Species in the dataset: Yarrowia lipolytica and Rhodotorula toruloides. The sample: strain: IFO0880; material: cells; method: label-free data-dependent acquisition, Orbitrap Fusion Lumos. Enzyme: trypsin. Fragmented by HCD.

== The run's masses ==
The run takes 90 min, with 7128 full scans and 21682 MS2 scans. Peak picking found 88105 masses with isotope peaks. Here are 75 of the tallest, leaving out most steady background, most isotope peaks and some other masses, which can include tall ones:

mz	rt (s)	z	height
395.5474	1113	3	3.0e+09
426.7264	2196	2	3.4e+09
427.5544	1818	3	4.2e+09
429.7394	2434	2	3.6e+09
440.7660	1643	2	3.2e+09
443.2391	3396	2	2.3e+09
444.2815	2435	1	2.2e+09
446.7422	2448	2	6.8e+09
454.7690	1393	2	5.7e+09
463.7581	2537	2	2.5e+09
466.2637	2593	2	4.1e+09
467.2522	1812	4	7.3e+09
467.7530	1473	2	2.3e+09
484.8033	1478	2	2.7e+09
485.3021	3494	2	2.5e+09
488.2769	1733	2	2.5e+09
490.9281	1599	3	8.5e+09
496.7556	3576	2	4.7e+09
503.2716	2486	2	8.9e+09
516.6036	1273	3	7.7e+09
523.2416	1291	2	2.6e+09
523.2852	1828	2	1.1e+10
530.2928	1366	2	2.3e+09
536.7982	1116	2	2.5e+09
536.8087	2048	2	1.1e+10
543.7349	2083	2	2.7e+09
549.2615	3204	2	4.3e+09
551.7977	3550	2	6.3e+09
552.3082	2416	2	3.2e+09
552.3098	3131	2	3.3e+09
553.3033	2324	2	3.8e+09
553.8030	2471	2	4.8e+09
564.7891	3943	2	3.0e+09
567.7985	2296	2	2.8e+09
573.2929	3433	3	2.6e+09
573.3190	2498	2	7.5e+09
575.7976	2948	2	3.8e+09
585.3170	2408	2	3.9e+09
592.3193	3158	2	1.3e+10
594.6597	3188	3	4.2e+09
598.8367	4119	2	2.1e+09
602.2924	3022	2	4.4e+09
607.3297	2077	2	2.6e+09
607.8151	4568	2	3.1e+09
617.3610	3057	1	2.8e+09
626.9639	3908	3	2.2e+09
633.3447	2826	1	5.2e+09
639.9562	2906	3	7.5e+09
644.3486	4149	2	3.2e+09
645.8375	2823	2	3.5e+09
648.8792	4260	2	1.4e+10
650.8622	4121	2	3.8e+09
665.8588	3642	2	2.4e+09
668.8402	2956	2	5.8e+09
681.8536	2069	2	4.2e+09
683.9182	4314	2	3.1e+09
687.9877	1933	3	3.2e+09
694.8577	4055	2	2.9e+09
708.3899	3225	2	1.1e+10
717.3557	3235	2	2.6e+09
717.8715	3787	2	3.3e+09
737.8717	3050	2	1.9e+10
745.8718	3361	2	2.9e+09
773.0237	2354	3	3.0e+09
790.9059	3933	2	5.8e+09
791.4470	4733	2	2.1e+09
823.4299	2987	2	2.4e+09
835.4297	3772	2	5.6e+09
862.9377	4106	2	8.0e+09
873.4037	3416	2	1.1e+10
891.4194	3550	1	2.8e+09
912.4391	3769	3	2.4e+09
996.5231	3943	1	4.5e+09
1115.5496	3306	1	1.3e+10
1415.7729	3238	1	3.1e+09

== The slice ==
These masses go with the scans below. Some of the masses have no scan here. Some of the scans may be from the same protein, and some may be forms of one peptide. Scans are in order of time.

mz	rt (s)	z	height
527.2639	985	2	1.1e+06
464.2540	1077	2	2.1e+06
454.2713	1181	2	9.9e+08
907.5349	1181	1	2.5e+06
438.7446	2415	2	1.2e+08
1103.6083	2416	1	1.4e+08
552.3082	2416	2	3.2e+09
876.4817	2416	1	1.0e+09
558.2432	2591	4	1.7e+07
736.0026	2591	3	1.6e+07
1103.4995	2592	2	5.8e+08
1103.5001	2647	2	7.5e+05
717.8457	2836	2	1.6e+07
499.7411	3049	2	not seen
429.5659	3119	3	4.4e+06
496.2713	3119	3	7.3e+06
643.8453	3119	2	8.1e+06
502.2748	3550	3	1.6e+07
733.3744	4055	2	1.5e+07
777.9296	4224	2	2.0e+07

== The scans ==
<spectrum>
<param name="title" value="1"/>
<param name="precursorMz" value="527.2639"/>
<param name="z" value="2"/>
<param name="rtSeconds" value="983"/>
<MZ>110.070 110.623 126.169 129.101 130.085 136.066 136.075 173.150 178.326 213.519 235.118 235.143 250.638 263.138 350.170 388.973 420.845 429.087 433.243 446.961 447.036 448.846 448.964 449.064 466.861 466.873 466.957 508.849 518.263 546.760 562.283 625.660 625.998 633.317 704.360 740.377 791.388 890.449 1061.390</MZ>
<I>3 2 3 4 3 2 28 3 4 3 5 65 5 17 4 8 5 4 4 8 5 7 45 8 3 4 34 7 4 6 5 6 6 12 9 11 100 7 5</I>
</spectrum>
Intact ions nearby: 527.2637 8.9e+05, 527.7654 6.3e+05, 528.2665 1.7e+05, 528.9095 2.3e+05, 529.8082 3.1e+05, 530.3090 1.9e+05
Best candidate: YVSAAEGSAAK 99%
Peak identities: 129.101 = y1-H2O+, 130.085 = y1-NH3+, 136.075 = imm(Y), 235.143 = a2+, 263.138 = b2+, 350.170 = b3+, 433.243 = y5+, 518.263 = p-H2O++, 562.283 = y6+, 633.317 = y7+, 704.360 = y8+, 791.388 = y9+, 890.449 = y10+

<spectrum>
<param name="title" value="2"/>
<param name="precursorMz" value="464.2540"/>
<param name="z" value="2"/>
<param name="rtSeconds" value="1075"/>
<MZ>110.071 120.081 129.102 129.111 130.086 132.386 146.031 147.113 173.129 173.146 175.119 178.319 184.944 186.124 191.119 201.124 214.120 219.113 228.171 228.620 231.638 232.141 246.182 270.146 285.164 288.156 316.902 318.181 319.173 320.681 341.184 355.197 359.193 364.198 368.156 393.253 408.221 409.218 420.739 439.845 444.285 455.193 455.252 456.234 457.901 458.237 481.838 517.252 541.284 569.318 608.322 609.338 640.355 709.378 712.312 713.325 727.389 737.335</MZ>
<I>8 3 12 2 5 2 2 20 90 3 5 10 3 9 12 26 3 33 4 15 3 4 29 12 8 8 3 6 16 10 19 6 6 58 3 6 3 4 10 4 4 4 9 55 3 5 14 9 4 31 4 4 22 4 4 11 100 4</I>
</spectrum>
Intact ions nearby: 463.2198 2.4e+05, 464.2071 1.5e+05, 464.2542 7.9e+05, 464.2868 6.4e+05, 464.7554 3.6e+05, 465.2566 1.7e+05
Best candidate: SISAREHK 75%; something unlisted 25%
Peak identities: 110.071 = imm(H), 129.102 = y1-H2O+, 130.086 = y1-NH3+, 147.113 = y1+, 173.129 = a2+, 201.124 = b2+, 270.146 = b3-H2O+, 285.164 = y4++, 288.156 = b3+, 320.681 = y5++, 341.184 = b4-H2O+, 355.197 = y6-H2O++, 359.193 = b4+, 364.198 = y6++, 420.739 = y7++, 455.252 = p-H2O++, 569.318 = y4+, 640.355 = y5+, 709.378 = y6-H2O+, 727.389 = y6+

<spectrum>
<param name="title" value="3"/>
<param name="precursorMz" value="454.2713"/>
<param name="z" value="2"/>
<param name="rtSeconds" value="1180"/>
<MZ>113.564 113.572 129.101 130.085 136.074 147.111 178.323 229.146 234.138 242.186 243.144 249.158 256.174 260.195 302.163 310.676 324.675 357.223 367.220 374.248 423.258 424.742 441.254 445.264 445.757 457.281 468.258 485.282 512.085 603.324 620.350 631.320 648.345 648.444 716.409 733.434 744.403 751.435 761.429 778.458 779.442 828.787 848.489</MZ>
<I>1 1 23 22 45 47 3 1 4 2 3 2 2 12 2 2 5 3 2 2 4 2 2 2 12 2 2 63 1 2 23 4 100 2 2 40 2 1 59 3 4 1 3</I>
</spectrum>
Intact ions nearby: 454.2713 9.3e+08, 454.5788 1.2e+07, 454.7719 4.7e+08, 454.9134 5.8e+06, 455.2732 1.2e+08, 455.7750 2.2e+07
Best candidate: RVTQYIK 90%
Peak identities: 129.101 = y1-H2O+, 130.085 = y1-NH3+, 136.074 = imm(Y), 147.111 = y1+, 234.138 = b4-H2O++, 242.186 = y2-H2O+, 243.144 = b4++, 256.174 = b2+, 260.195 = y2+, 324.675 = b5++, 357.223 = b3+, 423.258 = y3+, 445.264 = p-H2O++, 445.757 = p-NH3++, 468.258 = b4-NH3+, 485.282 = b4+, 620.350 = a5+, 631.320 = b5-NH3+, 648.345 = b5+, 733.434 = a6+, 744.403 = b6-NH3+, 751.435 = y6+, 761.429 = b6+

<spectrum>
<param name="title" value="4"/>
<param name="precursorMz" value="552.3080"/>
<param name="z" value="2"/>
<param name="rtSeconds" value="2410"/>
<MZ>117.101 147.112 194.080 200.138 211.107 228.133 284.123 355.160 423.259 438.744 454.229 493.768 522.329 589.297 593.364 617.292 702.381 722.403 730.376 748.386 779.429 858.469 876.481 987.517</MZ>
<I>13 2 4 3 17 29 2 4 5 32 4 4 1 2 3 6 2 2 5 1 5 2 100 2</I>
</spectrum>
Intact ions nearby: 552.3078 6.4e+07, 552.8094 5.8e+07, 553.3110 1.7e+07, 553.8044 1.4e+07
Best candidate: VQPGEAVYLK 99%
Peak identities: 147.112 = y1+, 200.138 = a2+, 211.107 = b2-NH3+, 228.133 = b2+, 284.123 = internal PGE, 355.160 = internal PGEA, 423.259 = y3+, 438.744 = y8++, 454.229 = internal PGEAV, 493.768 = y9-H2O++, 522.329 = y4+, 593.364 = y5+, 617.292 = internal PGEAVY, 722.403 = y6+, 779.429 = y7+, 858.469 = y8-H2O+, 876.481 = y8+, 987.517 = y9-NH3+

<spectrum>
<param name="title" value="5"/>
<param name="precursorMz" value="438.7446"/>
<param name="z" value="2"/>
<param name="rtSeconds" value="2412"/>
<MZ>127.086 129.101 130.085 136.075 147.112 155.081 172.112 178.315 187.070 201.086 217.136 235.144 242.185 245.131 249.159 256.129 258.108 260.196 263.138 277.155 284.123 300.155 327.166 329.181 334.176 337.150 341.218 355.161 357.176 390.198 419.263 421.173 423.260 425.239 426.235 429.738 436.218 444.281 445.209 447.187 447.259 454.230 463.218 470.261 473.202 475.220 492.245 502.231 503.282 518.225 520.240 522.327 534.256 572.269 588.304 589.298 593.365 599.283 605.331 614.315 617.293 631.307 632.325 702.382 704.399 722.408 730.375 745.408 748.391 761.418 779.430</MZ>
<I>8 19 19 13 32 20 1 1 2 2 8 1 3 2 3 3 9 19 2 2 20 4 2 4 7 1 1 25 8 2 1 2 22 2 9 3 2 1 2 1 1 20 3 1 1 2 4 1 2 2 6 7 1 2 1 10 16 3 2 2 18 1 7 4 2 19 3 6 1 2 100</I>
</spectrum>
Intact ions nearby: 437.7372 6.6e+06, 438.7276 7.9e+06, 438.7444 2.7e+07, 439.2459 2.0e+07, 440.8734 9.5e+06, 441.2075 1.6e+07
Relative to scan 4, the neutral mass is about 227.13 Da lighter. The two peak together, so the shorter may have broken off the longer in the ion source. Shared peaks include that scan's y1+, y3+, y4+, y5+, y6+ and y7+.
Best candidate: PGEAVYLK 99%
Peak identities: 127.086 = a2+, 129.101 = y1-H2O+, 130.085 = y1-NH3+, 136.075 = imm(Y), 147.112 = y1+, 155.081 = b2+, 187.070 = internal GE, 201.086 = internal EA, 235.144 = internal VY-CO, 242.185 = y2-H2O+, 249.159 = internal YL-CO, 256.129 = a3+, 258.108 = internal GEA, 260.196 = y2+, 263.138 = internal VY, 277.155 = internal YL, 284.123 = b3+, 300.155 = internal EAV, 327.166 = a4+, 334.176 = internal AVY, 337.150 = b4-H2O+, 355.161 = b4+, 357.176 = internal GEAV, 423.260 = y3+, 426.235 = a5+, 429.738 = p-H2O++, 436.218 = b5-H2O+, 447.259 = internal AVYL, 454.230 = b5+, 463.218 = internal EAVY, 522.327 = y4+, 589.298 = a6+, 593.365 = y5+, 599.283 = b6-H2O+, 617.293 = b6+, 702.382 = a7+, 704.399 = y6-H2O+, 722.408 = y6+, 730.375 = b7+, 761.418 = y7-H2O+, 779.430 = y7+

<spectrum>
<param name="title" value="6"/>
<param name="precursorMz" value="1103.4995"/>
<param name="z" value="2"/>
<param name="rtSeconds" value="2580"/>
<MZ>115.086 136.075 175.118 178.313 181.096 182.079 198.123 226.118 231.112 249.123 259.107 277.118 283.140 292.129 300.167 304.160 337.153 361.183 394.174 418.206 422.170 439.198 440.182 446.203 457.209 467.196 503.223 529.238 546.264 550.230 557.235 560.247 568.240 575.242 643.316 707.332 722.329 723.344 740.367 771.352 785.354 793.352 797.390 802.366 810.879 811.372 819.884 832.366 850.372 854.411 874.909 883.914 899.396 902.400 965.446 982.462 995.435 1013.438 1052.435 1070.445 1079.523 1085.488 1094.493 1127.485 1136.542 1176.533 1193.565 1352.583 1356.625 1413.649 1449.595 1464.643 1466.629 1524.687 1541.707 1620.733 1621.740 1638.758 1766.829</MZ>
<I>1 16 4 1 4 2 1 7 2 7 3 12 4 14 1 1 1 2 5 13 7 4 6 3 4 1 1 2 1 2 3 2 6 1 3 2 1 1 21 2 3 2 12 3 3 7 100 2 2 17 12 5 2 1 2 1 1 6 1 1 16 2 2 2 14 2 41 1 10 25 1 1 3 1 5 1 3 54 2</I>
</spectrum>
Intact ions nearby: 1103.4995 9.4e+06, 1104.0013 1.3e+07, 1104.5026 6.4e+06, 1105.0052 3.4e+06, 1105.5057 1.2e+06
Best candidate: EFYQPQGYGGPQGGPPQGGER 99%
Peak identities: 136.075 = imm(Y), 175.118 = y1+, 198.123 = internal QP-CO, 226.118 = internal QP, 249.123 = a2+, 259.107 = b2-H2O+, 277.118 = b2+, 283.140 = internal PQG, 292.129 = internal YQ, 304.160 = y2+, 361.183 = y3+, 418.206 = y4+, 422.170 = b3-H2O+, 439.198 = internal FYQ, 440.182 = b3+, 446.203 = internal PQGY, 503.223 = internal PQGYG, 529.238 = y5-NH3+, 546.264 = y5+, 550.230 = b4-H2O+, 560.247 = internal PQGYGG, 568.240 = b4+, 643.316 = y6+, 707.332 = y15++, 723.344 = y7-NH3+, 740.367 = y7+, 771.352 = y16++, 793.352 = b6+, 797.390 = y8+, 810.879 = y17-H2O++, 811.372 = y17-NH3++, 819.884 = y17++, 832.366 = b7-H2O+, 850.372 = b7+, 854.411 = y9+, 874.909 = y18-H2O++, 883.914 = y18++, 965.446 = y19++, 982.462 = y10+, 995.435 = b8-H2O+, 1013.438 = b8+, 1052.435 = b9-H2O+, 1070.445 = b9+, 1079.523 = y11+, 1094.493 = p-H2O++, 1127.485 = b10+, 1136.542 = y12+, 1176.533 = y13-NH3+, 1193.565 = y13+, 1352.583 = b12+, 1356.625 = y14+, 1413.649 = y15+, 1449.595 = b14-NH3+, 1466.629 = b14+, 1524.687 = y16-NH3+, 1541.707 = y16+, 1620.733 = y17-H2O+, 1621.740 = y17-NH3+, 1638.758 = y17+, 1766.829 = y18+

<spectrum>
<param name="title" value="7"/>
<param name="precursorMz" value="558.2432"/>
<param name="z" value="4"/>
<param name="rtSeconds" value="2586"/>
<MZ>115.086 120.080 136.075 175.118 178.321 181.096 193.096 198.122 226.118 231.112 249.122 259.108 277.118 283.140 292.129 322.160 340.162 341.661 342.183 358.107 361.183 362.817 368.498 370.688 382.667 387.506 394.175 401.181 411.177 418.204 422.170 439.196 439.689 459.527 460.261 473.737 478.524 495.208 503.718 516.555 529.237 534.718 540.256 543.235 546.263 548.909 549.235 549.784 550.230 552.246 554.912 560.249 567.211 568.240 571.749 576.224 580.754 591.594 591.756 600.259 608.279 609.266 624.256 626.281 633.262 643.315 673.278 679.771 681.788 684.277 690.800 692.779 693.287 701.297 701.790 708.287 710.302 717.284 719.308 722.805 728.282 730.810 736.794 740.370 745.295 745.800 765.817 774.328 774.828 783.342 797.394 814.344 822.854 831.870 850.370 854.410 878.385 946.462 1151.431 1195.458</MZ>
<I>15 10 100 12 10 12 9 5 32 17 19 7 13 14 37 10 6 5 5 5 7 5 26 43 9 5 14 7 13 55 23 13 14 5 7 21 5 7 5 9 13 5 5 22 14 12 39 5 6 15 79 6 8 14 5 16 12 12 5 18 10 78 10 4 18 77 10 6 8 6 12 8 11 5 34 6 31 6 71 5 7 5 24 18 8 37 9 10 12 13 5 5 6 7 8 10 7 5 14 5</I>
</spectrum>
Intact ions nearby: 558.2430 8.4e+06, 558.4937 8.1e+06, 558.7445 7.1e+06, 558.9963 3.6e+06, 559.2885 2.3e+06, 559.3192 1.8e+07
Best candidate: unknown

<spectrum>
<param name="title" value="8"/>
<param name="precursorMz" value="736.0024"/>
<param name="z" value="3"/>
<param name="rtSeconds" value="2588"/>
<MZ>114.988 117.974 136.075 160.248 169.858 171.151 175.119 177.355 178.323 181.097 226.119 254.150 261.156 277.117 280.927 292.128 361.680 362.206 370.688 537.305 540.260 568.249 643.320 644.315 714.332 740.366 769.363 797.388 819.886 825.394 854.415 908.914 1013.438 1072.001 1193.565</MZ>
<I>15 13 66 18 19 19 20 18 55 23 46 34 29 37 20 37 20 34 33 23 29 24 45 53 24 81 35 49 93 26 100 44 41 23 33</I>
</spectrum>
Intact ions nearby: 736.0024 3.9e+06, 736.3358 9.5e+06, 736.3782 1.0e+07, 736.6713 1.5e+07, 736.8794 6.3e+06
Same neutral mass as scan 6, at another charge and at about the same time. Recurring here: that scan's b8+, y1+, y6+, y7+, y8+, y9+, y13+ and y17++.
Best candidate: EFYQPQGYGGPQGGPPQGGER 99%
Peak identities: 136.075 = imm(Y), 175.119 = y1+, 181.097 = y3++, 226.119 = internal QP, 277.117 = b2+, 292.128 = internal YQ, 361.680 = y7-H2O++, 370.688 = y7++, 540.260 = y11++, 568.249 = b4+, 643.320 = y6+, 740.366 = y7+, 797.388 = y8+, 819.886 = y17++, 854.415 = y9+, 1013.438 = b8+, 1193.565 = y13+

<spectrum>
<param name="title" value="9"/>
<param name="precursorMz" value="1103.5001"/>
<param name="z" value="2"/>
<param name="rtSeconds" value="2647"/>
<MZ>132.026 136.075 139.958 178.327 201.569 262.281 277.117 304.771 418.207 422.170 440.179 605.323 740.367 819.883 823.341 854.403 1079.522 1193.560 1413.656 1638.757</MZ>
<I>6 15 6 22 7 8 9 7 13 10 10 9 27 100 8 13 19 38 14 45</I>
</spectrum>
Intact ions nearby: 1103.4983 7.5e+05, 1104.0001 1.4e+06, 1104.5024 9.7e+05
The same neutral mass as scan 8, at another charge. The peaks in common include that scan's b2+, y7+, y9+, y13+ and y17++.
Best candidate: EFYQPQGYGGPQGGPPQGGER 90%
Peak identities: 136.075 = imm(Y), 277.117 = b2+, 418.207 = y4+, 422.170 = b3-H2O+, 440.179 = b3+, 740.367 = y7+, 819.883 = y17++, 854.403 = y9+, 1079.522 = y11+, 1193.560 = y13+, 1413.656 = y15+, 1638.757 = y17+

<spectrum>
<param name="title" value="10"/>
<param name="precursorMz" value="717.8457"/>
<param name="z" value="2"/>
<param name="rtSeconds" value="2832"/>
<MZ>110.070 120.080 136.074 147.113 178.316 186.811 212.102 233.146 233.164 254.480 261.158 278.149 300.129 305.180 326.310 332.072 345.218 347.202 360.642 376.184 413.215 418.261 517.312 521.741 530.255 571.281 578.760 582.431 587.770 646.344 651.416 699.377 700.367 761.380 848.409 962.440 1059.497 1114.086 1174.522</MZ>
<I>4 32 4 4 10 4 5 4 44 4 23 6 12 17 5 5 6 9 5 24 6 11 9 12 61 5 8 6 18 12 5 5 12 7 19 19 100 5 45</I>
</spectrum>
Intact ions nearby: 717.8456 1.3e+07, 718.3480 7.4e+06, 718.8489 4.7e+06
Best candidate: FLDPNSDEGIATR 99%
Peak identities: 120.080 = imm(F), 212.102 = internal PN, 233.164 = a2+, 261.158 = b2+, 347.202 = y3+, 376.184 = b3+, 517.312 = y5+, 521.741 = y10-NH3++, 530.255 = y10++, 578.760 = y11-H2O++, 587.770 = y11++, 646.344 = y6+, 761.380 = y7+, 848.409 = y8+, 962.440 = y9+, 1059.497 = y10+, 1174.522 = y11+

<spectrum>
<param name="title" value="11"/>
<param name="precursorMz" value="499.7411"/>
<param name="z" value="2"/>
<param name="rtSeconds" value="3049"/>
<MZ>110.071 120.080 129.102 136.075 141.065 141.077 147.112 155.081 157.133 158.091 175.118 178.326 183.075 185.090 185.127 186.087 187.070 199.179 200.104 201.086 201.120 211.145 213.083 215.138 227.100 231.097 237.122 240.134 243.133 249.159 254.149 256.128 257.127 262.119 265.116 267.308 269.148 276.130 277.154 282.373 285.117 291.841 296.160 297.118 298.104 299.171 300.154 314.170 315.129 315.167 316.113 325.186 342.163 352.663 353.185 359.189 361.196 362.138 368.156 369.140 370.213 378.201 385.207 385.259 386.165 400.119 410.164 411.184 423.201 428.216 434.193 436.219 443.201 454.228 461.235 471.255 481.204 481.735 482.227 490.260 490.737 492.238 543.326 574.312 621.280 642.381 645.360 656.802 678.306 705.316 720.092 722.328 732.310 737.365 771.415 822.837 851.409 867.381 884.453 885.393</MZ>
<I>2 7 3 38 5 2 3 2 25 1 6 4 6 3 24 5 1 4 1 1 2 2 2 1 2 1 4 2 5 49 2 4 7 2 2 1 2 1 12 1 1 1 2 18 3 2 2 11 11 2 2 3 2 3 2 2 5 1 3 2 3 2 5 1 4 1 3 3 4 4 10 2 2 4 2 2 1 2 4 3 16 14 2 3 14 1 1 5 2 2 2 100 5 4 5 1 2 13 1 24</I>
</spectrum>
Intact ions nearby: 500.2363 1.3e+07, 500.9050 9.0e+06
Best candidate: LYTEMWR 95%
Peak identities: 136.075 = imm(Y), 158.091 = y1-NH3+, 175.118 = y1+, 231.097 = internal TE, 237.122 = internal YT-CO, 249.159 = a2+, 265.116 = internal YT, 277.154 = b2+, 352.663 = y5-H2O++, 361.196 = y2+, 362.138 = internal TEM, 378.201 = b3+, 434.193 = y6-H2O++, 443.201 = y6++, 490.737 = p-H2O++, 492.238 = y3+, 621.280 = y4+, 722.328 = y5+, 867.381 = y6-H2O+, 885.393 = y6+

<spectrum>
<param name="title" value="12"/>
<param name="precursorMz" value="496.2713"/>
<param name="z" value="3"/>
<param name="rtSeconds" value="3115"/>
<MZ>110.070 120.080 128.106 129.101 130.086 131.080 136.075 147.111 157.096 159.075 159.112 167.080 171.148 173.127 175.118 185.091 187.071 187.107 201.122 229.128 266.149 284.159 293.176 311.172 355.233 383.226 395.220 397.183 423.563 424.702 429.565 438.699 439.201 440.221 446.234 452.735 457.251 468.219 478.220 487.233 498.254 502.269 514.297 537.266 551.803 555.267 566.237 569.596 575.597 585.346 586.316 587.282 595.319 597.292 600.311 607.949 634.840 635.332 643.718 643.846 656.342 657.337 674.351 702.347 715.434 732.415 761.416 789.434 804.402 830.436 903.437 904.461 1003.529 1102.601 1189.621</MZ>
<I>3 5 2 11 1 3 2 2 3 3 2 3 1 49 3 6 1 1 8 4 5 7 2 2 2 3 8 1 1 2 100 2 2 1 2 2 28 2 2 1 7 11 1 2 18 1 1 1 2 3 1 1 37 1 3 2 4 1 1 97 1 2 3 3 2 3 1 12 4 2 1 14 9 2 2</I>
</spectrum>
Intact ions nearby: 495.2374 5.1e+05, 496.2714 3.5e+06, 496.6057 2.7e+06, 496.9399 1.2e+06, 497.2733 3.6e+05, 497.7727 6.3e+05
Best candidate: SIPSVVDGFKPGQR 99%
Peak identities: 120.080 = imm(F), 157.096 = internal PS-CO, 159.112 = internal SV-CO, 167.080 = internal PS-H2O, 173.127 = a2+, 175.118 = y1+, 185.091 = internal PS, 187.107 = internal SV, 201.122 = b2+, 229.128 = y4++, 266.149 = internal PSV-H2O, 284.159 = internal PSV, 293.176 = y5++, 383.226 = internal PSVV, 395.220 = y7++, 429.565 = y12+++, 440.221 = y4-NH3+, 452.735 = y8++, 457.251 = y4+, 498.254 = internal PSVVD, 502.269 = y9++, 551.803 = y10++, 585.346 = y5+, 586.316 = y11-H2O++, 595.319 = y11++, 634.840 = y12-H2O++, 635.332 = y12-NH3++, 643.846 = y12++, 732.415 = y6+, 789.434 = y7+, 904.461 = y8+, 1003.529 = y9+, 1102.601 = y10+, 1189.621 = y11+

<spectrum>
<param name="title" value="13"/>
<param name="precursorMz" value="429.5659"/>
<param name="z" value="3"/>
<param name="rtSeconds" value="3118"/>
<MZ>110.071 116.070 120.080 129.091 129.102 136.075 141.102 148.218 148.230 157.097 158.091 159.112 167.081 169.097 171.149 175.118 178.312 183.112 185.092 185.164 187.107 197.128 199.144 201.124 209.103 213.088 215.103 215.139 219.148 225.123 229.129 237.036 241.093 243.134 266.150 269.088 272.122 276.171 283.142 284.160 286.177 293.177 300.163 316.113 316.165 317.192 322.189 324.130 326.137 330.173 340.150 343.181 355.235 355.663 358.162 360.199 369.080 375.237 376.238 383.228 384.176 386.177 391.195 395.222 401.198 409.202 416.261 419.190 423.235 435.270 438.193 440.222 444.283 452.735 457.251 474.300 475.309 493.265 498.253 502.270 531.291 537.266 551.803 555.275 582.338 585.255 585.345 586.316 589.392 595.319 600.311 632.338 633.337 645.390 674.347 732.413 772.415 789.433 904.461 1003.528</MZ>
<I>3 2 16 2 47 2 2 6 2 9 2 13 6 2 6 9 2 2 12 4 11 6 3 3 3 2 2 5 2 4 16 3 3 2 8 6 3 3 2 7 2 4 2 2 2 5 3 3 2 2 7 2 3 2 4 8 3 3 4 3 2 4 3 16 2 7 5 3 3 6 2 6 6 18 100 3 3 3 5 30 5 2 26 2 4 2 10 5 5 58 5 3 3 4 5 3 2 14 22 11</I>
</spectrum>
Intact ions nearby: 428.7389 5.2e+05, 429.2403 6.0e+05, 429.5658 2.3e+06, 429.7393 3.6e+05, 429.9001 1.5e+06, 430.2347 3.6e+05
Relative to scan 12, this peptide measures about 200.12 Da lighter. The two peak together, so the shorter may have broken off the longer in the ion source. Recurring here: scan 12's y7+, y7++, y8+, y8++, y9+, y9++, y10++ and y11++.
Best candidate: PSVVDGFKPGQR 99%
Peak identities: 120.080 = imm(F), 157.097 = a2+, 158.091 = y1-NH3+, 159.112 = internal SV-CO, 167.081 = b2-H2O+, 169.097 = internal SV-H2O, 171.149 = internal VV-CO, 175.118 = y1+, 185.092 = b2+, 187.107 = internal SV, 199.144 = internal VV, 215.103 = internal VD, 229.129 = y4++, 266.150 = b3-H2O+, 272.122 = internal VDG, 276.171 = internal FK, 283.142 = internal PGQ, 284.160 = b3+, 286.177 = internal SVV, 293.177 = y5++, 355.235 = a4+, 360.199 = y3+, 383.228 = b4+, 395.222 = y7++, 419.190 = internal VDGF, 440.222 = y4-NH3+, 452.735 = y8++, 457.251 = y4+, 493.265 = y9-H2O++, 498.253 = b5+, 502.270 = y9++, 537.266 = b6-H2O+, 551.803 = y10++, 555.275 = b6+, 585.345 = y5+, 586.316 = y11-H2O++, 595.319 = y11++, 732.413 = y6+, 772.415 = y7-NH3+, 789.433 = y7+, 904.461 = y8+, 1003.528 = y9+

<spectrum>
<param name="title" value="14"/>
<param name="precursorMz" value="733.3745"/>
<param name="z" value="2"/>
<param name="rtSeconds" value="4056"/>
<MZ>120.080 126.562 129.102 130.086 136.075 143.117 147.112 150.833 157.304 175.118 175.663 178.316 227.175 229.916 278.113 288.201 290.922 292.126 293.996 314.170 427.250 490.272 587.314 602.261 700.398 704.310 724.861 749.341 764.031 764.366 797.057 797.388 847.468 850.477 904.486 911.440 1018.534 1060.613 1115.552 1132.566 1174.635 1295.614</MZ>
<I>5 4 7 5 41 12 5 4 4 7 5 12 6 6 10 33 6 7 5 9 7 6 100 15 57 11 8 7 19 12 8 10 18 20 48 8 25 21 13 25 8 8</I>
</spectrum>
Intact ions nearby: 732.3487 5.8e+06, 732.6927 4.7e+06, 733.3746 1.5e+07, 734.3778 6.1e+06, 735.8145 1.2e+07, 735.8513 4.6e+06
Best candidate: GLYNNGFLPSDIR 99%
Peak identities: 120.080 = imm(F), 136.075 = imm(Y), 143.117 = a2+, 175.118 = y1+, 278.113 = internal YN, 288.201 = y2+, 587.314 = y5+, 602.261 = b6-NH3+, 700.398 = y6+, 724.861 = p-NH3++, 847.468 = y7+, 904.486 = y8+, 1018.534 = y9+, 1115.552 = y10-NH3+, 1132.566 = y10+, 1295.614 = y11+

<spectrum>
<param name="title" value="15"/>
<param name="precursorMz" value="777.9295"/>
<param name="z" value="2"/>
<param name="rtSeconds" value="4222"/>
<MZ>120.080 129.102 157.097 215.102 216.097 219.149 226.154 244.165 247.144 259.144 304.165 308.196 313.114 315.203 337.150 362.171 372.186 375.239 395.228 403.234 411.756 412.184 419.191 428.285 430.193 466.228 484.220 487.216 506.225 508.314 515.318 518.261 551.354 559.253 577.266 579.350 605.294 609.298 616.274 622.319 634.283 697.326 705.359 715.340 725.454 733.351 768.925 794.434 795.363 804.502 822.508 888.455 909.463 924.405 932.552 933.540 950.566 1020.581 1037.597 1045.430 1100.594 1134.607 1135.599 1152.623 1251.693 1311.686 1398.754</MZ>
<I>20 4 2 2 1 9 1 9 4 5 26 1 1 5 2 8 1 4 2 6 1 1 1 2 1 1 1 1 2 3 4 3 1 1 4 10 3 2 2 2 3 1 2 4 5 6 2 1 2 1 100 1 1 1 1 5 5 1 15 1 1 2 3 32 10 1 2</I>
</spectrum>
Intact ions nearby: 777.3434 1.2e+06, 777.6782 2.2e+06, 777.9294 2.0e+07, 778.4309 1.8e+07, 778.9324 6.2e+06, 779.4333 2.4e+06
Best candidate: GVFVDSQPPLSLAPK 99%
Peak identities: 120.080 = imm(F), 129.102 = a2+, 157.097 = b2+, 215.102 = internal VD, 216.097 = internal SQ, 219.149 = internal VF-CO, 226.154 = y2-H2O+, 244.165 = y2+, 247.144 = internal VF, 304.165 = b3+, 308.196 = internal PPL, 315.203 = y3+, 362.171 = internal FVD, 375.239 = a4+, 395.228 = internal PPLS, 403.234 = b4+, 411.756 = y8++, 428.285 = y4+, 430.193 = internal VDSQ, 508.314 = internal PPLSL, 515.318 = y5+, 518.261 = b5+, 579.350 = internal PPLSLA, 605.294 = b6+, 705.359 = a7+, 715.340 = b7-H2O+, 725.454 = y7+, 733.351 = b7+, 768.925 = p-H2O++, 804.502 = y8-H2O+, 822.508 = y8+, 932.552 = y9-H2O+, 933.540 = y9-NH3+, 950.566 = y9+, 1037.597 = y10+, 1134.607 = y11-H2O+, 1135.599 = y11-NH3+, 1152.623 = y11+, 1251.693 = y12+, 1311.686 = b13+, 1398.754 = y13+

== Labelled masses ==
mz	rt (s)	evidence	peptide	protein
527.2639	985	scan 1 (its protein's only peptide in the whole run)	YVSAAEGSAAK	BY PROTMAP: gi|342319833|gb|EGU11779.1| Proteophosphoglycan ppg4 [Rhodotorula glutinis ATCC 204091] (A0A0K3CD74) (rests on one peptide)
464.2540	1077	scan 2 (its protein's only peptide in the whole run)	SISAREHK (uncertain)	Uncharacterized protein (A0A511K9F7), if the peptide is right (rests on one peptide)
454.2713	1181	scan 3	RVTQYIK	Glucose-6-phosphate 1-dehydrogenase (A0A061B2U4)
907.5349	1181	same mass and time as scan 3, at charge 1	RVTQYIK	Glucose-6-phosphate 1-dehydrogenase (A0A061B2U4)
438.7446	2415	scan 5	PGEAVYLK	Glucose-6-phosphate 1-dehydrogenase (A0A061B2U4)
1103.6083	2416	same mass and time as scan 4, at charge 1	VQPGEAVYLK	Glucose-6-phosphate 1-dehydrogenase (A0A061B2U4)
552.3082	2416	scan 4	VQPGEAVYLK	Glucose-6-phosphate 1-dehydrogenase (A0A061B2U4)
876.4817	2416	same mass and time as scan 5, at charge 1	PGEAVYLK	Glucose-6-phosphate 1-dehydrogenase (A0A061B2U4)
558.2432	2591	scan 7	unknown	-
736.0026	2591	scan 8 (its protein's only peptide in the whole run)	EFYQPQGYGGPQGGPPQGGER	Cysteine-rich transmembrane CYSTM domain-containing protein (A0A511KQE8) (rests on one peptide)
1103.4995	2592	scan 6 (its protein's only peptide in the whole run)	EFYQPQGYGGPQGGPPQGGER	Cysteine-rich transmembrane CYSTM domain-containing protein (A0A511KQE8) (rests on one peptide)
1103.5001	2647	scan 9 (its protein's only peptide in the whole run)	EFYQPQGYGGPQGGPPQGGER	Cysteine-rich transmembrane CYSTM domain-containing protein (A0A511KQE8) (rests on one peptide)
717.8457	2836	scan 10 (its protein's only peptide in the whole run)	FLDPNSDEGIATR	Uncharacterized protein (A0A2S9ZWX4) (rests on one peptide)
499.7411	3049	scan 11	LYTEMWR	Origin recognition complex subunit 3 (A0A511KGM2)
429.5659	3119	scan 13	PSVVDGFKPGQR	DNA topoisomerase 2 (A0A0K3CE66)
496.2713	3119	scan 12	SIPSVVDGFKPGQR	DNA topoisomerase 2 (A0A0K3CE66)
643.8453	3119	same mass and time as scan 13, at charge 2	PSVVDGFKPGQR	DNA topoisomerase 2 (A0A0K3CE66)
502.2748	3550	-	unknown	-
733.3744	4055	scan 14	GLYNNGFLPSDIR	Glucose-6-phosphate 1-dehydrogenase (A0A061B2U4)
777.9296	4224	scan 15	GVFVDSQPPLSLAPK	Origin recognition complex subunit 3 (A0A511KGM2)

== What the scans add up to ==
- Scans 3, 4, 5 and 14: 4 peptides of Glucose-6-phosphate 1-dehydrogenase (RHTO0S_09e01750g, A0A061B2U4). These scans cover residues 54-66, 83-89 and 394-403 of its 517 residues.
- Scans 11 and 15: 2 peptides of Origin recognition complex subunit 3 (Rt10032_c08g3535, A0A511KGM2). These scans cover residues 292-313 of its 738 residues.
- Scans 12 and 13: 2 peptides of DNA topoisomerase 2 (FGENESH: predicted gene_6.11, A0A0K3CE66). These scans cover residues 846-859 of its 1591 residues.